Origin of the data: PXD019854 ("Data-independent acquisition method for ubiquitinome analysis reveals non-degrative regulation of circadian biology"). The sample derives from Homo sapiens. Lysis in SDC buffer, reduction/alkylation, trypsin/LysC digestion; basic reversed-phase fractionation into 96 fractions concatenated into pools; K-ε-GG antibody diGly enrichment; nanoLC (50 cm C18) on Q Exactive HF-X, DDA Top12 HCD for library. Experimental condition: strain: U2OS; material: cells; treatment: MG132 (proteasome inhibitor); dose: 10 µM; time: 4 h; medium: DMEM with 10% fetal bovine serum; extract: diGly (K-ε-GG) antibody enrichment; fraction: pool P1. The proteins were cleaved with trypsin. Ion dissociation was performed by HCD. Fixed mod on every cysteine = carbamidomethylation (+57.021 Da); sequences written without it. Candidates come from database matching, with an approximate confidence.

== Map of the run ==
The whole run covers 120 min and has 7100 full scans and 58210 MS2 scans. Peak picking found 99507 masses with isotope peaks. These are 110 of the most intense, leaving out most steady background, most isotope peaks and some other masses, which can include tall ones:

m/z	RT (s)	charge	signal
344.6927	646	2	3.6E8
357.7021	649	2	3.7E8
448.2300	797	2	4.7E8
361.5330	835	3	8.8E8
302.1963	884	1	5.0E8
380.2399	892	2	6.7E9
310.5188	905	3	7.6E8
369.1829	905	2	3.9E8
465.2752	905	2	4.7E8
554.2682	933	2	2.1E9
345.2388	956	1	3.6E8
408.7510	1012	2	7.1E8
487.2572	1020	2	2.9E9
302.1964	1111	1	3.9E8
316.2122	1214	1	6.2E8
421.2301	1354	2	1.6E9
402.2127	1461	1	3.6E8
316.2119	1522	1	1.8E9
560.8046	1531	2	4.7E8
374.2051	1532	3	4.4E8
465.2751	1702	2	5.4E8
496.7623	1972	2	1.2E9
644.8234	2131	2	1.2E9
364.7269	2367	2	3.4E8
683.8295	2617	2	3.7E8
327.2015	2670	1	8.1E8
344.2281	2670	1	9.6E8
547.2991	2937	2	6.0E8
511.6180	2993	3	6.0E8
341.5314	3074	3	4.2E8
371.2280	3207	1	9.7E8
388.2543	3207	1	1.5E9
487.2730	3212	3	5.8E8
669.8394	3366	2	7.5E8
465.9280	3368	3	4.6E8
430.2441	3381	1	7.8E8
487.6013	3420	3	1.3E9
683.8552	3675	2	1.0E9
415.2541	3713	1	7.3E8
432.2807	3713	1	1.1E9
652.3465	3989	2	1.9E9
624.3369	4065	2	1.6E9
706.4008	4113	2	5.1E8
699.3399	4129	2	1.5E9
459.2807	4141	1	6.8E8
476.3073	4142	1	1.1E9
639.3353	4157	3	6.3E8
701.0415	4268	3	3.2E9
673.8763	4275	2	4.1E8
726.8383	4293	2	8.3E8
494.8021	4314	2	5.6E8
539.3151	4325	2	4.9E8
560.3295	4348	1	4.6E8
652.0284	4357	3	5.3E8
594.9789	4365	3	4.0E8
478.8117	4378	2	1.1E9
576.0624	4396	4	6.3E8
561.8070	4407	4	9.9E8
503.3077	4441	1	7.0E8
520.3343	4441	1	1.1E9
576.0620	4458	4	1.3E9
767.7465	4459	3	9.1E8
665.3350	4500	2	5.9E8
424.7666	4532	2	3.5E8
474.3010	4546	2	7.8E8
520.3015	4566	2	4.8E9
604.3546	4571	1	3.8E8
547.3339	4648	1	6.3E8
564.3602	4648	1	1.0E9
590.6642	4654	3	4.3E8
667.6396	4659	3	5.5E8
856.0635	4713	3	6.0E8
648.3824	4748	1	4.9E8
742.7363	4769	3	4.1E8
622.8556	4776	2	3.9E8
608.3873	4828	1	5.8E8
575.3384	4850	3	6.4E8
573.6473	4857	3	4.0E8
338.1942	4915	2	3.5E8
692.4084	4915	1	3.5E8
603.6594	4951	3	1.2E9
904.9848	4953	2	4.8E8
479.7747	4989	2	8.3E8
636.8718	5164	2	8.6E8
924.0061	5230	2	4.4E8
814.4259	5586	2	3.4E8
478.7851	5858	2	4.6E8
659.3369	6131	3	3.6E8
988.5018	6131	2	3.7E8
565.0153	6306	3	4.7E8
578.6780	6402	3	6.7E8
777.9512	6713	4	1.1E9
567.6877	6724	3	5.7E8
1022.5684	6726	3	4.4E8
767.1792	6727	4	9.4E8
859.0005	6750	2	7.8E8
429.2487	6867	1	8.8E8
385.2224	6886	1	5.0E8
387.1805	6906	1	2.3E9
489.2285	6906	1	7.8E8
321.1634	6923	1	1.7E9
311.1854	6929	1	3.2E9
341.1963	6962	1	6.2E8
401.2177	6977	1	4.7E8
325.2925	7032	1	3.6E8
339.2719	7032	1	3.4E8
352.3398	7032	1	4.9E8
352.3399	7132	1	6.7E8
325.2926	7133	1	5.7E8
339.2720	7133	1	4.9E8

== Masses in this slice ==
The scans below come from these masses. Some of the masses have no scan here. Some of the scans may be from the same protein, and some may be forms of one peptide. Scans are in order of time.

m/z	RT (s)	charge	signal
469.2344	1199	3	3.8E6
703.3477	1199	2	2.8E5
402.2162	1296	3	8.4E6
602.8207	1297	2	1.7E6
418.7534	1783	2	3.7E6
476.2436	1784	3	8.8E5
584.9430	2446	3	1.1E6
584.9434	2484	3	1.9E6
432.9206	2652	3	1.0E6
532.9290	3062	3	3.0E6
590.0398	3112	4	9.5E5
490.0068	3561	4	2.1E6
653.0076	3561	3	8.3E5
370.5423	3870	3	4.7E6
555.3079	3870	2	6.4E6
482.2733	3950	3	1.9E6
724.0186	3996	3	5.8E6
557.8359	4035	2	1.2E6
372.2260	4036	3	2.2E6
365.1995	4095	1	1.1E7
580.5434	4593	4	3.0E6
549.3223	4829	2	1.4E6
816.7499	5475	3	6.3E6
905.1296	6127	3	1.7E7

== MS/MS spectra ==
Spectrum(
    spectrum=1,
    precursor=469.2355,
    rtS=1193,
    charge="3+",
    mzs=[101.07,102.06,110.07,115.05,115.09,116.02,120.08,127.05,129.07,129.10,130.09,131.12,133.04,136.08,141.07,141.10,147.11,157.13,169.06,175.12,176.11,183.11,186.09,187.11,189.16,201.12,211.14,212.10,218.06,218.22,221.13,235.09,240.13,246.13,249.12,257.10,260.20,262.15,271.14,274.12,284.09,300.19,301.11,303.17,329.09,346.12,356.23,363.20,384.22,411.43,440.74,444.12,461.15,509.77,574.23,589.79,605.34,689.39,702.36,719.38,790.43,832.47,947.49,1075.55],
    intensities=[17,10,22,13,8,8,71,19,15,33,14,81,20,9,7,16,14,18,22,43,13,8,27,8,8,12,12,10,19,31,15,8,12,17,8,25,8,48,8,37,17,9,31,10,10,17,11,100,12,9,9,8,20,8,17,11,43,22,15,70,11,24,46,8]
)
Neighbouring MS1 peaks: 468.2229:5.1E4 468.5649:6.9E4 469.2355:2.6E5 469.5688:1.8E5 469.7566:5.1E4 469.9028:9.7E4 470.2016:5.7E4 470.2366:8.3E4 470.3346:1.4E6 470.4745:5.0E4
Peak assignments: Q immonium = 101.07, C(cam) immonium = 133.04, y1 = 175.12, a2 = 246.13, y2 = 262.15, b2 = 274.12, int. GQD = 301.11, y4(2+) = 303.17, int. CGQ = 346.12, y3 = 363.20, int. CGQD = 461.15, b5 = 574.23, y4 = 605.34, y5-17 = 702.36, y5 = 719.38, y6 = 832.47, y7 = 947.49, y8 = 1075.55
Interpretation: LCGQDLNK(+114.04)TSR
Estimated probability: 99%
Protein: UDP-N-acetylglucosamine--dolichyl-phosphate N-acetylglucosaminephosphotransferase (DPAGT1, Q9H3H5)

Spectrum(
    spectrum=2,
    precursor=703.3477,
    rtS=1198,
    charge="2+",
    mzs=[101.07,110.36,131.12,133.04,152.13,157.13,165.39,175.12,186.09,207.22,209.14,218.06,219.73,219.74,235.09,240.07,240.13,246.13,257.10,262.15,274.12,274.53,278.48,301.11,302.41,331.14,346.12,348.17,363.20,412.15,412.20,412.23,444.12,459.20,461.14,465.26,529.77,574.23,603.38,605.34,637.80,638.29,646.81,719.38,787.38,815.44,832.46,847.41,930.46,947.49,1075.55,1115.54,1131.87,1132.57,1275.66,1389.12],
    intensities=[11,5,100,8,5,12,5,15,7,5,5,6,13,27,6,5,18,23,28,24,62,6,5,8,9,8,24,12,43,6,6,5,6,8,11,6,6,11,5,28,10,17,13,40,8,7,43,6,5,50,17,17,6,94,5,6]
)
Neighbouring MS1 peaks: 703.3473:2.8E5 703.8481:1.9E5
The same neutral mass as scan 1, at another charge and at about the same time. The peaks in common include scan 1's y1, y2, y3, y4, y5, y6, y7 and y8.
Peak assignments: Q immonium = 101.07, C(cam) immonium = 133.04, y1 = 175.12, int. GQ = 186.09, int. CG = 218.06, a2 = 246.13, y2 = 262.15, b2 = 274.12, int. GQD = 301.11, b3 = 331.14, int. CGQ = 346.12, y3 = 363.20, b4 = 459.20, int. CGQD = 461.14, y8-17(2+) = 529.77, b5 = 574.23, y4 = 605.34, y10-18(2+) = 637.80, y10-17(2+) = 638.29, y10(2+) = 646.81, y5 = 719.38, y6-17 = 815.44, y6 = 832.46, y7-17 = 930.46, y7 = 947.49, y8 = 1075.55, y9-17 = 1115.54, y9 = 1132.57
Interpretation: LCGQDLNK(+114.04)TSR
Estimated probability: 99%
Protein: UDP-N-acetylglucosamine--dolichyl-phosphate N-acetylglucosaminephosphotransferase (DPAGT1, Q9H3H5)

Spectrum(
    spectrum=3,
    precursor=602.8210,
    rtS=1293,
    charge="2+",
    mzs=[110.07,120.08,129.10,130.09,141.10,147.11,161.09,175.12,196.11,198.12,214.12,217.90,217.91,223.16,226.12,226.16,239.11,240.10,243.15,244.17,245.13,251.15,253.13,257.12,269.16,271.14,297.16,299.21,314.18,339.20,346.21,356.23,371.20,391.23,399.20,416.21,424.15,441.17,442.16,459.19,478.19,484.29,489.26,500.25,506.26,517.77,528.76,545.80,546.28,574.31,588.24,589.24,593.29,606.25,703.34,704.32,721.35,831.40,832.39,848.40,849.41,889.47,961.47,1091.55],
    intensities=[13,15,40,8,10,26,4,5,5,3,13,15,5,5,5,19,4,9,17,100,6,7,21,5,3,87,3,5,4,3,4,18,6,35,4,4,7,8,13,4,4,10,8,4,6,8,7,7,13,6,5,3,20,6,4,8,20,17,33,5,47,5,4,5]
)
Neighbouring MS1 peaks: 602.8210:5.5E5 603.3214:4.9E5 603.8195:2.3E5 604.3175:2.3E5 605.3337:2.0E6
Peak assignments: F immonium = 120.08, y1-18 = 129.10, y1-17 = 130.09, y1 = 147.11, y2-18 = 226.16, y2 = 244.17, int. FP = 245.13, int. QQ = 257.12, b2-17 = 339.20, b2 = 356.23, int. K(+114.04)Q = 371.20, y3 = 391.23, y7-18(2+) = 416.21, int. QQSD = 459.19, int. QSDF = 478.19, b3 = 484.29, y4 = 506.26, y8(2+) = 546.28, y5 = 593.29, y6-18 = 703.34, y6-17 = 704.32, y6 = 721.35, y7-18 = 831.40, y7-17 = 832.39, y7 = 849.41, b7 = 961.47, y8 = 1091.55
Interpretation: LK(+114.04)QQSDFPK
Estimated probability: 99%
Protein: Probable ATP-dependent RNA helicase DHX40 (DHX40, Q8IX18)

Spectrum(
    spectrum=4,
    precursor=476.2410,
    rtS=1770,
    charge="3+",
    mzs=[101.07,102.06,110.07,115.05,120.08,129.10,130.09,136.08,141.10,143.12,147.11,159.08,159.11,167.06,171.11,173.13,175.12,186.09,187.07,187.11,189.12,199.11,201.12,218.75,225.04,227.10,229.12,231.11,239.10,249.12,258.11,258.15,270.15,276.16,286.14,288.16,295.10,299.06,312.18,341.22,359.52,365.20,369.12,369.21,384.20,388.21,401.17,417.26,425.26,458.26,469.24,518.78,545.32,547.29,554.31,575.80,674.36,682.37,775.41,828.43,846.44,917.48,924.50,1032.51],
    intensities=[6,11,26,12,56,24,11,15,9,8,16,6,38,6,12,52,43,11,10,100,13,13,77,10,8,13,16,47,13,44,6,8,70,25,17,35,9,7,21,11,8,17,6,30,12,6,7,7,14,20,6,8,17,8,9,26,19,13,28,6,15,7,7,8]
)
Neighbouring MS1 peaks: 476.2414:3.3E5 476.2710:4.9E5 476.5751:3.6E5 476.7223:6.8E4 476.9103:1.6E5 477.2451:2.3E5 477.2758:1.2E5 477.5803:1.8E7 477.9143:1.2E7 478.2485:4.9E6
Peak assignments: Q immonium = 101.07, a1 = 102.06, H immonium = 110.07, F immonium = 120.08, y1 = 175.12, a2 = 249.12, y2 = 312.18, y8(3+) = 384.20, y3 = 425.26, int. PEK(+114.04) = 469.24, y4 = 554.31, y8(2+) = 575.80, y5 = 682.37, y6 = 924.50
Interpretation: EFPEK(+114.04)QELHR
Estimated probability: 99%
Protein: Protein zer-1 homolog (ZER1, Q7Z7L7)

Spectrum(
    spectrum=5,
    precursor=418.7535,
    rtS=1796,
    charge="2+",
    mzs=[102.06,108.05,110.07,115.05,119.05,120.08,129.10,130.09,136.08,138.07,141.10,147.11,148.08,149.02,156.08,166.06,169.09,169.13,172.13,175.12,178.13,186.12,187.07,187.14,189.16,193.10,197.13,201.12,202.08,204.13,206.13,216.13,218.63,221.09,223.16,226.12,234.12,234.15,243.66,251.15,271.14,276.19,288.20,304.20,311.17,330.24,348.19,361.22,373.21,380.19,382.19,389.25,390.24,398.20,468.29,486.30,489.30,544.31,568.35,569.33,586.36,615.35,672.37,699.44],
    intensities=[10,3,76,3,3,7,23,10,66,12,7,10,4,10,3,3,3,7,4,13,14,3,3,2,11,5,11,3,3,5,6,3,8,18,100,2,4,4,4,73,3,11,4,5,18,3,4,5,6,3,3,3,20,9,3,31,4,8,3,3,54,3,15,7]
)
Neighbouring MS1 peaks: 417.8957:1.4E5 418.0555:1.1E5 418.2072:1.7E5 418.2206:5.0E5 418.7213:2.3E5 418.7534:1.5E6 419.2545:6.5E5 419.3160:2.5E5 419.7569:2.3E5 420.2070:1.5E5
Peak assignments: none
Interpretation: unknown

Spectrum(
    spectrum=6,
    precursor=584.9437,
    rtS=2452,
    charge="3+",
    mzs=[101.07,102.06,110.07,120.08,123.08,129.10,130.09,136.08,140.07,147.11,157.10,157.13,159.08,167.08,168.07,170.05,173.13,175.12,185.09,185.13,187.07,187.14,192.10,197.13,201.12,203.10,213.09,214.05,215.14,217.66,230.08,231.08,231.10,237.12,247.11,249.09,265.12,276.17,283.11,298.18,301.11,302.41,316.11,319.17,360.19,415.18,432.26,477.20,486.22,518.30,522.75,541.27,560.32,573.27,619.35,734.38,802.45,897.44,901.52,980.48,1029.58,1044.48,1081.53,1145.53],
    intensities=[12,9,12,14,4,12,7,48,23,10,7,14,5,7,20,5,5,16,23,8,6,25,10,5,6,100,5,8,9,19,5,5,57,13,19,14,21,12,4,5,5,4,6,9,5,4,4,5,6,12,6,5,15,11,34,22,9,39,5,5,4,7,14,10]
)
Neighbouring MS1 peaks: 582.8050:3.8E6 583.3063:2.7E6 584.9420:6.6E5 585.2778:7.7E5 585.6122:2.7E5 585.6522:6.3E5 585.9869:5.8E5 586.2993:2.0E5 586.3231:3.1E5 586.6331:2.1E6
Peak assignments: E immonium = 102.06, Y immonium = 136.08, y1 = 175.12, int. TI-28 = 187.14, int. TI-18 = 197.13, a2 = 203.10, b2-18 = 213.09, int. TI = 215.14, int. TM(+15.99)-18 = 231.08, b2 = 231.10, int. YT-28 = 237.12, int. YT-18 = 247.11, int. TM(+15.99) = 249.09, int. YT = 265.12, y2 = 276.17, b4-18 = 477.20, y3 = 518.30, y7(2+) = 522.75, y8-64(2+) = 541.27, y8(2+) = 573.27, y4 = 619.35, y5 = 734.38, y6 = 897.44, y7-64 = 980.48, y7 = 1044.48, y8-64 = 1081.53, y8 = 1145.53
Interpretation: TEYTITM(+15.99)YDTK(+114.04)TR
Estimated probability: 99%
Protein: Serine/threonine-protein kinase/endoribonuclease IRE1 (ERN1, O75460)

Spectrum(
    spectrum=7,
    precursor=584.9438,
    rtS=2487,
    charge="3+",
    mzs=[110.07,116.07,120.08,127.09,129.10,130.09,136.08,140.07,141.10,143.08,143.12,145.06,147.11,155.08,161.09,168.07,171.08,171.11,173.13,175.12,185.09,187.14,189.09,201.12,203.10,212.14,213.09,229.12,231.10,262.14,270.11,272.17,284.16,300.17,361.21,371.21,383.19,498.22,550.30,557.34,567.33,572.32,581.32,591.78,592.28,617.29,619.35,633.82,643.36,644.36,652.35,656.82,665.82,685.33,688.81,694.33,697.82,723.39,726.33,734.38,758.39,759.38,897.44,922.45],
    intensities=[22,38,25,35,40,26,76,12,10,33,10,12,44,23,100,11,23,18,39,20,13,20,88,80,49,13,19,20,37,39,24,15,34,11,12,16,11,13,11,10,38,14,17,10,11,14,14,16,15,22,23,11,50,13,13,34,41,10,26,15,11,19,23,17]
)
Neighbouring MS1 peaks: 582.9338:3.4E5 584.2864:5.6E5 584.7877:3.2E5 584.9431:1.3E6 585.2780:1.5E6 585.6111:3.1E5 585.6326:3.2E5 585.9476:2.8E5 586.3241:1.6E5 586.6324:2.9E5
The same precursor as scan 6. Recurring here: that scan's b2, y1, y4, y5 and y6.
Peak assignments: Y immonium = 136.08, y1 = 175.12, a2 = 203.10, b2-18 = 213.09, b2 = 231.10, y4 = 619.35, y5 = 734.38, y6 = 897.44
Interpretation: TEYTITM(+15.99)YDTK(+114.04)TR
Estimated probability: 90%
Protein: Serine/threonine-protein kinase/endoribonuclease IRE1 (ERN1, O75460)

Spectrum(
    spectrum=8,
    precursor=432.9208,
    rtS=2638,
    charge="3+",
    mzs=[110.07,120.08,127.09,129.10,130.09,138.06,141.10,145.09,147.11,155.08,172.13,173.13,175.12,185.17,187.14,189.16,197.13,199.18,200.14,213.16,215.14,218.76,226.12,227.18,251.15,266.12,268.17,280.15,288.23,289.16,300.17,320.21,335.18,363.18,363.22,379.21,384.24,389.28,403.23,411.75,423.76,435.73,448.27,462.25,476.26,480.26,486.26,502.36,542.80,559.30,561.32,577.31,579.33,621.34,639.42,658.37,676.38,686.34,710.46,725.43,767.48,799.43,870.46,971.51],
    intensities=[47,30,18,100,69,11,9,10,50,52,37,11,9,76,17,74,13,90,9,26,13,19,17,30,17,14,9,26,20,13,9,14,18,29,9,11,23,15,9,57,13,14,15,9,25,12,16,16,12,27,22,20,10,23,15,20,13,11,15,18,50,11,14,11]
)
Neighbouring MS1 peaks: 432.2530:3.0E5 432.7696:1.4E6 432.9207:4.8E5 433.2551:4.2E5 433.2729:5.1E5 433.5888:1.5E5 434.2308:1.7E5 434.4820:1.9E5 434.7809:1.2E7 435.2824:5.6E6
Peak assignments: H immonium = 110.07, y1-18 = 129.10, y1-17 = 130.09, y1 = 147.11, a2 = 185.17, b2 = 213.16, y6(2+) = 435.73, y7(2+) = 486.26, y8(2+) = 542.80, y4 = 686.34, y5 = 799.43, y6 = 870.46, y7 = 971.51
Interpretation: LVITALK(+114.04)CHK
Estimated probability: 99%
Protein: Protein zer-1 homolog (ZER1, Q7Z7L7)

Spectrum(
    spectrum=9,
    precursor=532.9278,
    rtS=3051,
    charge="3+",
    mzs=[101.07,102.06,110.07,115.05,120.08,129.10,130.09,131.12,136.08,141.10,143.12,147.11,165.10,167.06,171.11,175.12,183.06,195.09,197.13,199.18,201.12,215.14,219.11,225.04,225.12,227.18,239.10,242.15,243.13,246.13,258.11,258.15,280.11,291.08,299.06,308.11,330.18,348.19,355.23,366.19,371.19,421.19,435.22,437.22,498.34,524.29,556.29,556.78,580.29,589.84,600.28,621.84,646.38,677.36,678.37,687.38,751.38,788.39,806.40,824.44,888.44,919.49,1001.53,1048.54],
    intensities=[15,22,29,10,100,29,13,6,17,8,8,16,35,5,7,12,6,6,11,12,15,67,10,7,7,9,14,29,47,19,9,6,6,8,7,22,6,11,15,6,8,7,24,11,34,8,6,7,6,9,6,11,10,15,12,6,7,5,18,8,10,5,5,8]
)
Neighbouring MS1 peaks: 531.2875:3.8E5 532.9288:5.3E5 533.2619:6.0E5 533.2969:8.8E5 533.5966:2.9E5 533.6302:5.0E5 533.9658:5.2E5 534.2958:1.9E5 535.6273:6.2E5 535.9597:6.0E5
Peak assignments: Q immonium = 101.07, E immonium = 102.06, F immonium = 120.08, y1-18 = 129.10, y1-17 = 130.09, y1 = 147.11, a2 = 280.11, b2 = 308.11, y4-18 = 330.18, y4 = 348.19, int. IQE = 371.19, b3 = 421.19, y5 = 435.22, y10-17(2+) = 580.29, y6 = 677.36, y7-18 = 788.39, y7 = 806.40, y8 = 919.49, y9 = 1048.54
Interpretation: FCIQEIEK(+114.04)SGGSK
Estimated probability: 99%
Protein: RRP12-like protein (RRP12, Q5JTH9)

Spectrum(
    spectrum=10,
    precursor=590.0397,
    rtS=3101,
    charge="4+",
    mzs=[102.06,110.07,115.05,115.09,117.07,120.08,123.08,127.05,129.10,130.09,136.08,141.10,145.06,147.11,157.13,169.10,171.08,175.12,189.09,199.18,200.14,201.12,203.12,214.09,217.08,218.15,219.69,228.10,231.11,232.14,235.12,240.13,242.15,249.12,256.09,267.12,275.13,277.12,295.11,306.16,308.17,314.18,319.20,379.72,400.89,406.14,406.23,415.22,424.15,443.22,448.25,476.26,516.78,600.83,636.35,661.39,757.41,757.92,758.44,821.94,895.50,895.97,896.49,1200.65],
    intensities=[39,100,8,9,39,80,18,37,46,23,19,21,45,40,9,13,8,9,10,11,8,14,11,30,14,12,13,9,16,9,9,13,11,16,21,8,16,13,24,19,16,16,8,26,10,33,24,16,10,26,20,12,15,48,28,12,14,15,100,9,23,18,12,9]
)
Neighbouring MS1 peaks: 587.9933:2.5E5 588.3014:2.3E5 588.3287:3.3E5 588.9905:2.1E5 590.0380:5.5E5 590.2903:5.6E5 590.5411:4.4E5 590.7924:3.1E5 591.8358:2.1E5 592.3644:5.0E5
Peak assignments: E immonium = 102.06, H immonium = 110.07, a2 = 117.07, F immonium = 120.08, b2-18 = 127.05, y1-18 = 129.10, y1-17 = 130.09, int. AP-28 = 141.10, b2 = 145.06, y1 = 147.11, int. AP = 169.10, int. ST-18 = 171.08, int. ST = 189.09, y2-18 = 200.14, y2-17 = 201.12, int. SE = 217.08, y2 = 218.15, int. HP = 235.12, int. APA = 240.13, int. EF-28 = 249.12, b3-18 = 256.09, int. FM(+15.99)-28 = 267.12, int. HH = 275.13, int. EF = 277.12, int. FM(+15.99) = 295.11, int. PAH = 306.16, int. K(+114.04)A = 314.18, y3 = 319.20, y8(2+) = 379.72, y12(3+) = 400.89, int. EFM(+15.99)-18 = 406.14, y4 = 406.23, int. EFM(+15.99) = 424.15, int. PAHH = 443.22, y9(2+) = 448.25, y10(2+) = 516.78, y12(2+) = 600.83, y13(2+) = 636.35, y7 = 661.39, y14(2+) = 757.41, y14(2+) 13C = 757.92, y8 = 758.44, y15(2+) = 821.94, y9 = 895.50, y12 = 1200.65
Interpretation: GSEFM(+15.99)FEK(+114.04)APAHHPAAISTAK
Estimated probability: 99%
Protein: RRP12-like protein (RRP12, Q5JTH9)

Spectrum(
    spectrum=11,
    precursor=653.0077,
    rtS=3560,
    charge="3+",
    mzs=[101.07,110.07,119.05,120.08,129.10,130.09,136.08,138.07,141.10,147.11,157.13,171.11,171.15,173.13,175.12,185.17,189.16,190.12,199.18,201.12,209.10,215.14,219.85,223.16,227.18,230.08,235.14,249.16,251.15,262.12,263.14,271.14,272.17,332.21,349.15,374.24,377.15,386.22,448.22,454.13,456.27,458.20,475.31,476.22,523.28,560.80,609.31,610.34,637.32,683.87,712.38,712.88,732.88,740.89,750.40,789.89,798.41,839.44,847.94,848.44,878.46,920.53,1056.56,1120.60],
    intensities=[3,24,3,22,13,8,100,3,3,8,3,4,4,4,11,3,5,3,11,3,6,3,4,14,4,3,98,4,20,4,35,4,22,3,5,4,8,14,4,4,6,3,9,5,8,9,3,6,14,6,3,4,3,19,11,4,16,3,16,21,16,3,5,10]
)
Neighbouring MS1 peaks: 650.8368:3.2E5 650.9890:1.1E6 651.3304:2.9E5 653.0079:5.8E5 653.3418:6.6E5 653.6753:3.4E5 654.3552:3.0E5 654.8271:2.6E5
Peak assignments: Q immonium = 101.07, H immonium = 110.07, F immonium = 120.08, Y immonium = 136.08, y1 = 175.12, int. DGG = 230.08, a2 = 235.14, int. GGF = 262.12, b2 = 263.14, y2 = 272.17, int. DGGF = 377.15, y3 = 386.22, y4 = 523.28, y8(2+) = 560.80, y9(2+) = 610.34, y5 = 637.32, y10(2+) = 683.87, y11(2+) = 712.38, y11(2+) 13C = 712.88, y12(2+) = 740.89, y6 = 750.40, y13-17(2+) = 789.89, y13(2+) = 798.41, y14-17(2+) = 839.44, y14(2+) = 847.94, y14(2+) 13C = 848.44, y7 = 878.46, y8 = 1120.60
Interpretation: YVVDGGFVK(+114.04)QLNHNPR
Estimated probability: 99%
Protein: Probable ATP-dependent RNA helicase DHX40 (DHX40, Q8IX18)

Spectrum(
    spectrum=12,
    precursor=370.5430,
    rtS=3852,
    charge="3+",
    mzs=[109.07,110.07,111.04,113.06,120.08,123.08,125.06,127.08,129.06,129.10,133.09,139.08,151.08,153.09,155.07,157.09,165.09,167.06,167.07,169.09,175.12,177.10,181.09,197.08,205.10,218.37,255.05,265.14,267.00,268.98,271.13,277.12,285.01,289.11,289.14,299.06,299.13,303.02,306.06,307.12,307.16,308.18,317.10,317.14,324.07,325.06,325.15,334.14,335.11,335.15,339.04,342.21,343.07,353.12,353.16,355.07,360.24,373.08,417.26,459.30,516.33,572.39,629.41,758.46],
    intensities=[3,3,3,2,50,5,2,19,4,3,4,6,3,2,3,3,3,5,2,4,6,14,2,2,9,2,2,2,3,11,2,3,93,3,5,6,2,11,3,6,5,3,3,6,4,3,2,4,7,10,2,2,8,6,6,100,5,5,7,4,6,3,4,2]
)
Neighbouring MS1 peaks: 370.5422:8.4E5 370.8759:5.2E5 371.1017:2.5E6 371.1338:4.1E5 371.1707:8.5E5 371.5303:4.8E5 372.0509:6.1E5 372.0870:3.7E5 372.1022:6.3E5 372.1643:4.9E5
Peak assignments: F immonium = 120.08, y1 = 175.12, a2 = 177.10, b2 = 205.10, y2 = 417.26, y3 = 516.33, y4 = 629.41, y5 = 758.46
Interpretation: FGFELVK(+114.04)R
Estimated probability: 99%
Protein: RRP12-like protein (RRP12, Q5JTH9)

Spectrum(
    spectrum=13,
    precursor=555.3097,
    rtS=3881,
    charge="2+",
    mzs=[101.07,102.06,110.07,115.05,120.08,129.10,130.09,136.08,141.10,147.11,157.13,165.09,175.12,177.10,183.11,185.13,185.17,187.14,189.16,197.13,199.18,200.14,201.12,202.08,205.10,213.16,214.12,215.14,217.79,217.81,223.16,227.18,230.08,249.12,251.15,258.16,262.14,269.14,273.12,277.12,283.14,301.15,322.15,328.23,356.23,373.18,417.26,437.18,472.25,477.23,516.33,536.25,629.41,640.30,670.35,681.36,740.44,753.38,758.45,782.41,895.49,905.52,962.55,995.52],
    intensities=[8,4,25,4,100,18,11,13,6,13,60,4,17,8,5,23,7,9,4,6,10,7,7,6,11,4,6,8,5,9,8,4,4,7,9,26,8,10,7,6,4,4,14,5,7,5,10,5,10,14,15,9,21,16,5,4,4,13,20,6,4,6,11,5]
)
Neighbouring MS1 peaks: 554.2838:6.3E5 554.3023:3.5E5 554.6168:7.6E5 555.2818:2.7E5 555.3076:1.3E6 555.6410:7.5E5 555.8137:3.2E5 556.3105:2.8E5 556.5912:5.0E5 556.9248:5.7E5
Same neutral mass as scan 12, in a different charge state and at about the same time. Recurring here: that scan's b2, y1, y2, y3, y4 and y5.
Peak assignments: E immonium = 102.06, F immonium = 120.08, y1 = 175.12, a2 = 177.10, b2 = 205.10, y2 = 417.26, y3 = 516.33, y4 = 629.41, y5-18 = 740.44, y5 = 758.45, y6 = 905.52, y7 = 962.55
Interpretation: FGFELVK(+114.04)R
Estimated probability: 99%
Protein: RRP12-like protein (RRP12, Q5JTH9)

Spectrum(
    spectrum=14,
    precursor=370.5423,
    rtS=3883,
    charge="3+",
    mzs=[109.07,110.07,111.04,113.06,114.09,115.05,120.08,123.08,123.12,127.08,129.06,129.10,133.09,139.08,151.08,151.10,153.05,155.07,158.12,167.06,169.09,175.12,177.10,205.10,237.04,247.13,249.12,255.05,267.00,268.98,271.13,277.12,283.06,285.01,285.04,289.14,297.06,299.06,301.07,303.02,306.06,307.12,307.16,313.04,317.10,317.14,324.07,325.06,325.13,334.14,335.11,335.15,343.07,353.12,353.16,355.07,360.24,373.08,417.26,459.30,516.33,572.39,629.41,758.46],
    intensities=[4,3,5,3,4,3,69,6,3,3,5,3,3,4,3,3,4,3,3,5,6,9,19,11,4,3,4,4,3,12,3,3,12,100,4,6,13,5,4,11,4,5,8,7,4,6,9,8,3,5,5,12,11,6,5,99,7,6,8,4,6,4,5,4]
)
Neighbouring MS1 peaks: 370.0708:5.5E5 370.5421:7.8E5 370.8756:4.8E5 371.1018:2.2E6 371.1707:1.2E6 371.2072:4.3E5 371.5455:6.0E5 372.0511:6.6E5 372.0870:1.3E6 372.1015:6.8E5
Same neutral mass as scan 13, in a different charge state and at about the same time. Shared peaks include that scan's b2, y1, y2, y3, y4 and y5.
Peak assignments: F immonium = 120.08, y1 = 175.12, a2 = 177.10, b2 = 205.10, int. GFE = 334.14, y2 = 417.26, y3 = 516.33, y4 = 629.41, y5 = 758.46
Interpretation: FGFELVK(+114.04)R
Estimated probability: 99%
Protein: RRP12-like protein (RRP12, Q5JTH9)

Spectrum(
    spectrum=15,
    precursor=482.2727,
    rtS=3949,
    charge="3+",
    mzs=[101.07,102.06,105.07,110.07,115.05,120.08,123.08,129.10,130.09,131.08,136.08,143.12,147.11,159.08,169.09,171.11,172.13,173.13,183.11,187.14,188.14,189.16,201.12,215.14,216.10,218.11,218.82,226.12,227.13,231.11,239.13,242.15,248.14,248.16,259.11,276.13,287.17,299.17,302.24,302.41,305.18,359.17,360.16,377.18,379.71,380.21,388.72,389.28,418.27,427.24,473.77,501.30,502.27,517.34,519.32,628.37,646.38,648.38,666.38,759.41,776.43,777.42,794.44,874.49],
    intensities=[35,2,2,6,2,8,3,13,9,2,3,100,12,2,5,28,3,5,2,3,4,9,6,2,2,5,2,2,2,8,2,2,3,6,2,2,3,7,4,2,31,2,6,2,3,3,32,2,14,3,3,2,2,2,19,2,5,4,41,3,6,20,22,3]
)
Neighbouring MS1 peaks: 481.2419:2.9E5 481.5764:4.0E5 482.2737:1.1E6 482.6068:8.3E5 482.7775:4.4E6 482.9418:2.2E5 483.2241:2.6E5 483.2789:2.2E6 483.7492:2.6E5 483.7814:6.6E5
Peak assignments: Q immonium = 101.07, y1-18 = 129.10, y1-17 = 130.09, y1 = 147.11, y4-17(2+) = 201.12, b3-18 = 299.17, y4 = 418.27, b4-18 = 427.24, b5 = 502.27, y6-18 = 628.37, y6 = 646.38
Interpretation: TKSQGPSLDLSALK
Estimated probability: 85%
Protein: Formin-like protein 1 (FMNL1, O95466)

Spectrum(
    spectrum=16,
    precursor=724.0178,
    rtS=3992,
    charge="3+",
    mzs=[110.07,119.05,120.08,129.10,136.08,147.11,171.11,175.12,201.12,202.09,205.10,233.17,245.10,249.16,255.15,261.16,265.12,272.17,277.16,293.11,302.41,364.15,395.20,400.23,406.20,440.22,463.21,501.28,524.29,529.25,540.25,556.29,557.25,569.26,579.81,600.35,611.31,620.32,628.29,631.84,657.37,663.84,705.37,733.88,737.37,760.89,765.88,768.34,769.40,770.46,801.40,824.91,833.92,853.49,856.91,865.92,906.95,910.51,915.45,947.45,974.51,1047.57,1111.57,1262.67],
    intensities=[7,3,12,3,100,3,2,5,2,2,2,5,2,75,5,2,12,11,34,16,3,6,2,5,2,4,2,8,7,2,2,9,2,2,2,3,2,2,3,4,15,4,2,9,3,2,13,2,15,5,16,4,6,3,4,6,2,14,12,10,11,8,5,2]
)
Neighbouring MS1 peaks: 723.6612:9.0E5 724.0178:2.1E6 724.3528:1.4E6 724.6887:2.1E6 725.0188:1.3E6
Peak assignments: H immonium = 110.07, F immonium = 120.08, Y immonium = 136.08, int. IG = 171.11, y1 = 175.12, int. VT = 201.12, int. GF = 205.10, a2 = 249.16, y2-17 = 255.15, int. YE-28 = 265.12, y2 = 272.17, b2 = 277.16, int. YE = 293.11, int. YEA = 364.15, y3 = 400.23, int. LYE = 406.20, b3 = 440.22, y4 = 501.28, y10-64(2+) = 524.29, y10(2+) = 556.29, b4 = 569.26, y5 = 600.35, y11-18(2+) = 611.31, y11(2+) = 620.32, y12-64(2+) = 631.84, y6 = 657.37, y12(2+) = 663.84, y13-64(2+) = 705.37, y14-64(2+) = 733.88, y13(2+) = 737.37, y14(2+) = 765.88, y15-64(2+) = 769.40, y7 = 770.46, y15(2+) = 801.40, y16-64(2+) = 833.92, y8-64 = 853.49, y16-18(2+) = 856.91, y16(2+) = 865.92, y9-64 = 910.51, y17-64(2+) = 915.45, y17(2+) = 947.45, y9 = 974.51, y10-64 = 1047.57, y10 = 1111.57, y12-64 = 1262.67
Interpretation: YLYEAGFSQHGM(+15.99)IGVTQPR
Estimated probability: 99%
Protein: Probable ATP-dependent RNA helicase DHX40 (DHX40, Q8IX18)

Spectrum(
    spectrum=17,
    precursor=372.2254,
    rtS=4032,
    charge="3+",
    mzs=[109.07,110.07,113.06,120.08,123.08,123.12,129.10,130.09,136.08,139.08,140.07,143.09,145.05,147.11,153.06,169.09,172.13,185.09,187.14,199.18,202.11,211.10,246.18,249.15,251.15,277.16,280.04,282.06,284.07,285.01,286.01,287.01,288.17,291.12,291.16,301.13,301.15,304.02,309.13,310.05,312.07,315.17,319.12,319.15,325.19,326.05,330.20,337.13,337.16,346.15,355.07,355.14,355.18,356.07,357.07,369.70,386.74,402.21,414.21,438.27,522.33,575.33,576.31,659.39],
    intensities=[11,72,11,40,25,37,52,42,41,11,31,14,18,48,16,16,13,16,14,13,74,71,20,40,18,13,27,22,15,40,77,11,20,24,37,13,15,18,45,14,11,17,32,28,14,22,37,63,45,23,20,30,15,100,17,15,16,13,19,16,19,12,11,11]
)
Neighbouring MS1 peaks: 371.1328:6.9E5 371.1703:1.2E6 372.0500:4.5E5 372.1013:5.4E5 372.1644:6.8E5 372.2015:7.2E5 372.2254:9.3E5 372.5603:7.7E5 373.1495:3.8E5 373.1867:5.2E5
Peak assignments: H immonium = 110.07, y1-18 = 129.10, y1-17 = 130.09, Y immonium = 136.08, y1 = 147.11, y2 = 246.18, b5-18(2+) = 288.17, b3-18 = 325.19, y5(2+) = 330.20, b6-18(2+) = 369.70, y6(2+) = 386.74, int. LHY = 414.21, b4-18 = 438.27, y4 = 522.33, b5-18 = 575.33, b5-17 = 576.31, y5 = 659.39
Interpretation: QTLLHYLVK
Estimated probability: 99%
Protein: Formin-like protein 1 (FMNL1, O95466)

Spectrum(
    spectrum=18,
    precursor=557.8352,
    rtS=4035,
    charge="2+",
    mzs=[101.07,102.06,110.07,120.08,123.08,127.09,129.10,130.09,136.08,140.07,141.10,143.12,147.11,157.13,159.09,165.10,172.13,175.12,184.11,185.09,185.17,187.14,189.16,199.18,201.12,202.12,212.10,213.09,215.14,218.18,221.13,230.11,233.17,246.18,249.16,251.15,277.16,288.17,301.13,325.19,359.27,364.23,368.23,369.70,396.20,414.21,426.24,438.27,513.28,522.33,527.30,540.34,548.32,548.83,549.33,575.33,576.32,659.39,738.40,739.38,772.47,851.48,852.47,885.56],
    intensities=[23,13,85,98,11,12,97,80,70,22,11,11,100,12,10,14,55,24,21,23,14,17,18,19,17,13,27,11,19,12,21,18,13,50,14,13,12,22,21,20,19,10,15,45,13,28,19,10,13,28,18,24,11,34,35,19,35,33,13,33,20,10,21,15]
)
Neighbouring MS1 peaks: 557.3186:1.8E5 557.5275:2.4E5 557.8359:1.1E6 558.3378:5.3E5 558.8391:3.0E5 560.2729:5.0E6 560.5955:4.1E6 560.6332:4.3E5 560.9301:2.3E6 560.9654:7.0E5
Same neutral mass as scan 17, at another charge and at about the same time. Recurring here: that scan's y1, y2, y4 and y5.
Peak assignments: a1 = 101.07, H immonium = 110.07, y1-18 = 129.10, y1-17 = 130.09, Y immonium = 136.08, y1 = 147.11, int. TL-28 = 187.14, a2 = 202.12, b2-18 = 212.10, b2-17 = 213.09, int. TL = 215.14, b2 = 230.11, y2 = 246.18, int. YL-28 = 249.16, int. LH = 251.15, int. YL = 277.16, b5-18(2+) = 288.17, int. HY = 301.13, b3-18 = 325.19, y3 = 359.27, int. LLH = 364.23, b6-18(2+) = 369.70, int. LHY = 414.21, b7-18(2+) = 426.24, b4-18 = 438.27, int. HYLV = 513.28, y4 = 522.33, int. LLHY = 527.30, precursor-18(2+) = 548.83, precursor-17(2+) = 549.33, b5-18 = 575.33, b5-17 = 576.32, y5 = 659.39, b6-18 = 738.40, b6-17 = 739.38, y6 = 772.47, b7-18 = 851.48, b7-17 = 852.47, y7 = 885.56
Interpretation: QTLLHYLVK
Estimated probability: 99%
Protein: Formin-like protein 1 (FMNL1, O95466)

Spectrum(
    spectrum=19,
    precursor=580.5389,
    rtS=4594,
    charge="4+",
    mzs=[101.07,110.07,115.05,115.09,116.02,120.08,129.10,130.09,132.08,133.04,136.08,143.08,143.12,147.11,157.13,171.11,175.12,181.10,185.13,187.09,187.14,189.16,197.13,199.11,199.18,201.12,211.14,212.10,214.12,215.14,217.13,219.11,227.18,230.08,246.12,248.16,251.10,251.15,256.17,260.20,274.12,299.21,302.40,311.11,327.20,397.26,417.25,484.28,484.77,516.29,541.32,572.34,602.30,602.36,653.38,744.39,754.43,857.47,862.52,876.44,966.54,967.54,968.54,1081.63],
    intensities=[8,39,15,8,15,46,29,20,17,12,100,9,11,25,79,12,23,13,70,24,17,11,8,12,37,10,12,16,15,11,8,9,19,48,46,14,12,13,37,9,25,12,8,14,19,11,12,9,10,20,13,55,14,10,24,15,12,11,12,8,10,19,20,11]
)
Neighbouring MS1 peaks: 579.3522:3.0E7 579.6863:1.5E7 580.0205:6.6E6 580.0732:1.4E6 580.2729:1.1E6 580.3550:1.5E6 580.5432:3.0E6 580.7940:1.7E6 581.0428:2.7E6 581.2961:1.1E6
Peak assignments: H immonium = 110.07, y1-18 = 129.10, y1-17 = 130.09, C(cam) immonium = 133.04, Y immonium = 136.08, y1 = 147.11, y2 = 248.16, b2 = 311.11, y5 = 572.34, y7 = 744.39, y8 = 857.47
Interpretation: YM(+15.99)TDGCLLK(+114.04)HILGDPNLTK
Estimated probability: 90%
Protein: Probable ATP-dependent RNA helicase DHX40 (DHX40, Q8IX18)

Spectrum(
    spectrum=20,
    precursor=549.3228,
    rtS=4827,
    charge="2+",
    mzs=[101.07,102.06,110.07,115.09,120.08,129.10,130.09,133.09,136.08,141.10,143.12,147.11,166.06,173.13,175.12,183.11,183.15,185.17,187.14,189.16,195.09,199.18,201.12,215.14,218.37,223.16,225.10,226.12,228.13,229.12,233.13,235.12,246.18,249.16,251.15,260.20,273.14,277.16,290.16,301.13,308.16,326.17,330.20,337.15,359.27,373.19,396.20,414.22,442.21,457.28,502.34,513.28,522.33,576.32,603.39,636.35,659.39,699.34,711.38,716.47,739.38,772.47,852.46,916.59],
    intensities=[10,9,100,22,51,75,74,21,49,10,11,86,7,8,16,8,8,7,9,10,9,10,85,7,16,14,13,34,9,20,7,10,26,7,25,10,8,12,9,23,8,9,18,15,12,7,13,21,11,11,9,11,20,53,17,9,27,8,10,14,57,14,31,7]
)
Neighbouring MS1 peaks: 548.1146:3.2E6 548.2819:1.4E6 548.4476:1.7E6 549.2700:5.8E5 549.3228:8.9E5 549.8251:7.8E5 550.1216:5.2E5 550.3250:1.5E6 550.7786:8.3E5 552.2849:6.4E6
Compared with scan 17, this peptide measures about 17.02 Da lighter. Shared peaks include that scan's y1, y2, y4, y5 and y5(2+).
Peak assignments: Q immonium = 101.07, H immonium = 110.07, y1-18 = 129.10, y1-17 = 130.09, Y immonium = 136.08, y1 = 147.11, int. TL-28 = 187.14, int. TL = 215.14, int. LH-28 = 223.16, y2 = 246.18, int. YL-28 = 249.16, int. LH = 251.15, int. HY-28 = 273.14, int. YL = 277.16, int. HY = 301.13, b3-18 = 308.16, b3 = 326.17, y5(2+) = 330.20, y3 = 359.27, int. LHY = 414.22, int. HYLV = 513.28, y4 = 522.33, b5 = 576.32, y5 = 659.39, a6 = 711.38, b6 = 739.38, y6 = 772.47, b7 = 852.46
Interpretation: (-17.03)-QTLLHYLVK
Estimated probability: 99%
Protein: Formin-like protein 1 (FMNL1, O95466)

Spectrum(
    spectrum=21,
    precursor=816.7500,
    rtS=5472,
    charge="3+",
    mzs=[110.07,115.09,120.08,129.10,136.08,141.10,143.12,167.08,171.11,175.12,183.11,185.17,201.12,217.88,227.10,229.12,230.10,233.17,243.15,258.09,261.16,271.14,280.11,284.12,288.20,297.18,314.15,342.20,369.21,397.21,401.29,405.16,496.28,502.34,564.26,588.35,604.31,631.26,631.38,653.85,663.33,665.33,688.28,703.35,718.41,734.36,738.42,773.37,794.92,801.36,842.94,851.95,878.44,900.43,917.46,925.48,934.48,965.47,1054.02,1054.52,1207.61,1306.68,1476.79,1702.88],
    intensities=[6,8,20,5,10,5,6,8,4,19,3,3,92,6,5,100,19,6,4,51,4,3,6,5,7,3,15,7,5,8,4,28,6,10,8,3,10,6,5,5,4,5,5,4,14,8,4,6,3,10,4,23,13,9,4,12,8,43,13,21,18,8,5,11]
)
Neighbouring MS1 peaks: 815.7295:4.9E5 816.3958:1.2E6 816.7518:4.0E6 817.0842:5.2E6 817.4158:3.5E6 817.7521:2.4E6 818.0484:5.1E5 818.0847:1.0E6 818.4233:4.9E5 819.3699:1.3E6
Peak assignments: F immonium = 120.08, int. GL-28 = 143.12, int. GL = 171.11, y1 = 175.12, a2 = 201.12, int. PE = 227.10, b2 = 229.12, int. PC-28 = 230.10, int. PC = 258.09, int. PEG = 284.12, y2 = 288.20, b3 = 342.20, int. PEGL = 397.21, y3 = 401.29, int. PCF = 405.16, int. PEGLV = 496.28, y4 = 502.34, y9(2+) = 604.31, int. PCFPE = 631.26, y5 = 631.38, y10(2+) = 653.85, int. PCFPEG = 688.28, y6 = 718.41, int. PEGLVK(+114.04) = 738.42, y14-18(2+) = 842.94, y14(2+) = 851.95, y7 = 878.44, b15-18(2+) = 900.43, y15(2+) = 925.48, y8 = 965.47, y17(2+) = 1054.02, y17(2+) 13C = 1054.52, y9 = 1207.61, y10 = 1306.68, y12 = 1476.79, y14 = 1702.88
Interpretation: DLLPCFPEGLVK(+114.04)SCSETLLR
Estimated probability: 99%
Protein: RRP12-like protein (RRP12, Q5JTH9)

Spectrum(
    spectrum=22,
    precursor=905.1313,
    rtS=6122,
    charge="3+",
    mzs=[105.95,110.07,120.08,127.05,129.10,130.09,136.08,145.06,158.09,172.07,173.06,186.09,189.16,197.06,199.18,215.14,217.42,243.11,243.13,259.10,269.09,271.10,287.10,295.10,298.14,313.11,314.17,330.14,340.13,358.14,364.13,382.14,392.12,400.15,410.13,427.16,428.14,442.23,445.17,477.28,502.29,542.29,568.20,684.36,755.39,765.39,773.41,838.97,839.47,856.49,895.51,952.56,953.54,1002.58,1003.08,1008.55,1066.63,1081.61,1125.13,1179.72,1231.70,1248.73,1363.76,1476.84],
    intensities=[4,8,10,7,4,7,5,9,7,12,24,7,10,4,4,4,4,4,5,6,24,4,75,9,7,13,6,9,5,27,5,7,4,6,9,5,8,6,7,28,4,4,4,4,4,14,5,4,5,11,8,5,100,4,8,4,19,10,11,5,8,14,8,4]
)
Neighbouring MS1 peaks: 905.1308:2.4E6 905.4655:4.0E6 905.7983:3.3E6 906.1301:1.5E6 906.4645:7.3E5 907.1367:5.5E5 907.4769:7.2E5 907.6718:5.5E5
Peak assignments: none
Interpretation: unknown

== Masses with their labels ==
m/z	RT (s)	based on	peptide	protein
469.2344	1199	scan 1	LCGQDLNK(+114.04)TSR	DPAGT1
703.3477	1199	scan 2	LCGQDLNK(+114.04)TSR	DPAGT1
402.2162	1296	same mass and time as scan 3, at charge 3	LK(+114.04)QQSDFPK	DHX40
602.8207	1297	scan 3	LK(+114.04)QQSDFPK	DHX40
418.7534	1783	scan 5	no label	-
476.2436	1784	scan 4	EFPEK(+114.04)QELHR	ZER1
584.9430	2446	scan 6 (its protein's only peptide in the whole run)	TEYTITM(+15.99)YDTK(+114.04)TR	ERN1 (rests on one peptide)
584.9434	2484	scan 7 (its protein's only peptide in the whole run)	TEYTITM(+15.99)YDTK(+114.04)TR	ERN1 (rests on one peptide)
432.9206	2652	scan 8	LVITALK(+114.04)CHK	ZER1
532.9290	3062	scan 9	FCIQEIEK(+114.04)SGGSK	RRP12
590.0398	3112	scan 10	GSEFM(+15.99)FEK(+114.04)APAHHPAAISTAK	RRP12
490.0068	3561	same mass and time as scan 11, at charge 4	YVVDGGFVK(+114.04)QLNHNPR	DHX40
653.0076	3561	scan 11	YVVDGGFVK(+114.04)QLNHNPR	DHX40
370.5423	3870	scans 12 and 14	FGFELVK(+114.04)R	RRP12
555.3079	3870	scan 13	FGFELVK(+114.04)R	RRP12
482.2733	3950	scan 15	TKSQGPSLDLSALK	FMNL1
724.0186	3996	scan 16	YLYEAGFSQHGM(+15.99)IGVTQPR	DHX40
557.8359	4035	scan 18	QTLLHYLVK	FMNL1
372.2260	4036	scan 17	QTLLHYLVK	FMNL1
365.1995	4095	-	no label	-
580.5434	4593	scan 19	YM(+15.99)TDGCLLK(+114.04)HILGDPNLTK	DHX40
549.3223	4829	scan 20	(-17.03)-QTLLHYLVK	FMNL1
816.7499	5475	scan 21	DLLPCFPEGLVK(+114.04)SCSETLLR	RRP12
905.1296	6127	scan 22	no label	-

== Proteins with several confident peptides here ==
- Scans 3, 11, 16 and 19: 4 peptides of Probable ATP-dependent RNA helicase DHX40 (DHX40, Q8IX18). These scans cover residues 89-107, 148-166, 359-374 and 600-608 of its 779 residues.
- Scans 4 and 8: 2 peptides of Protein zer-1 homolog (ZER1, Q7Z7L7). These scans cover residues 396-405 and 580-589 of its 766 residues.
- Scans 9, 10, 12, 13, 14 and 21: 4 peptides of RRP12-like protein (RRP12, Q5JTH9). These scans cover residues 266-299, 313-332 and 1015-1022 of its 1297 residues.
- Scans 15, 17, 18 and 20: 2 peptides of Formin-like protein 1 (FMNL1, O95466). These scans cover residues 683-696 and 877-885 of its 1100 residues.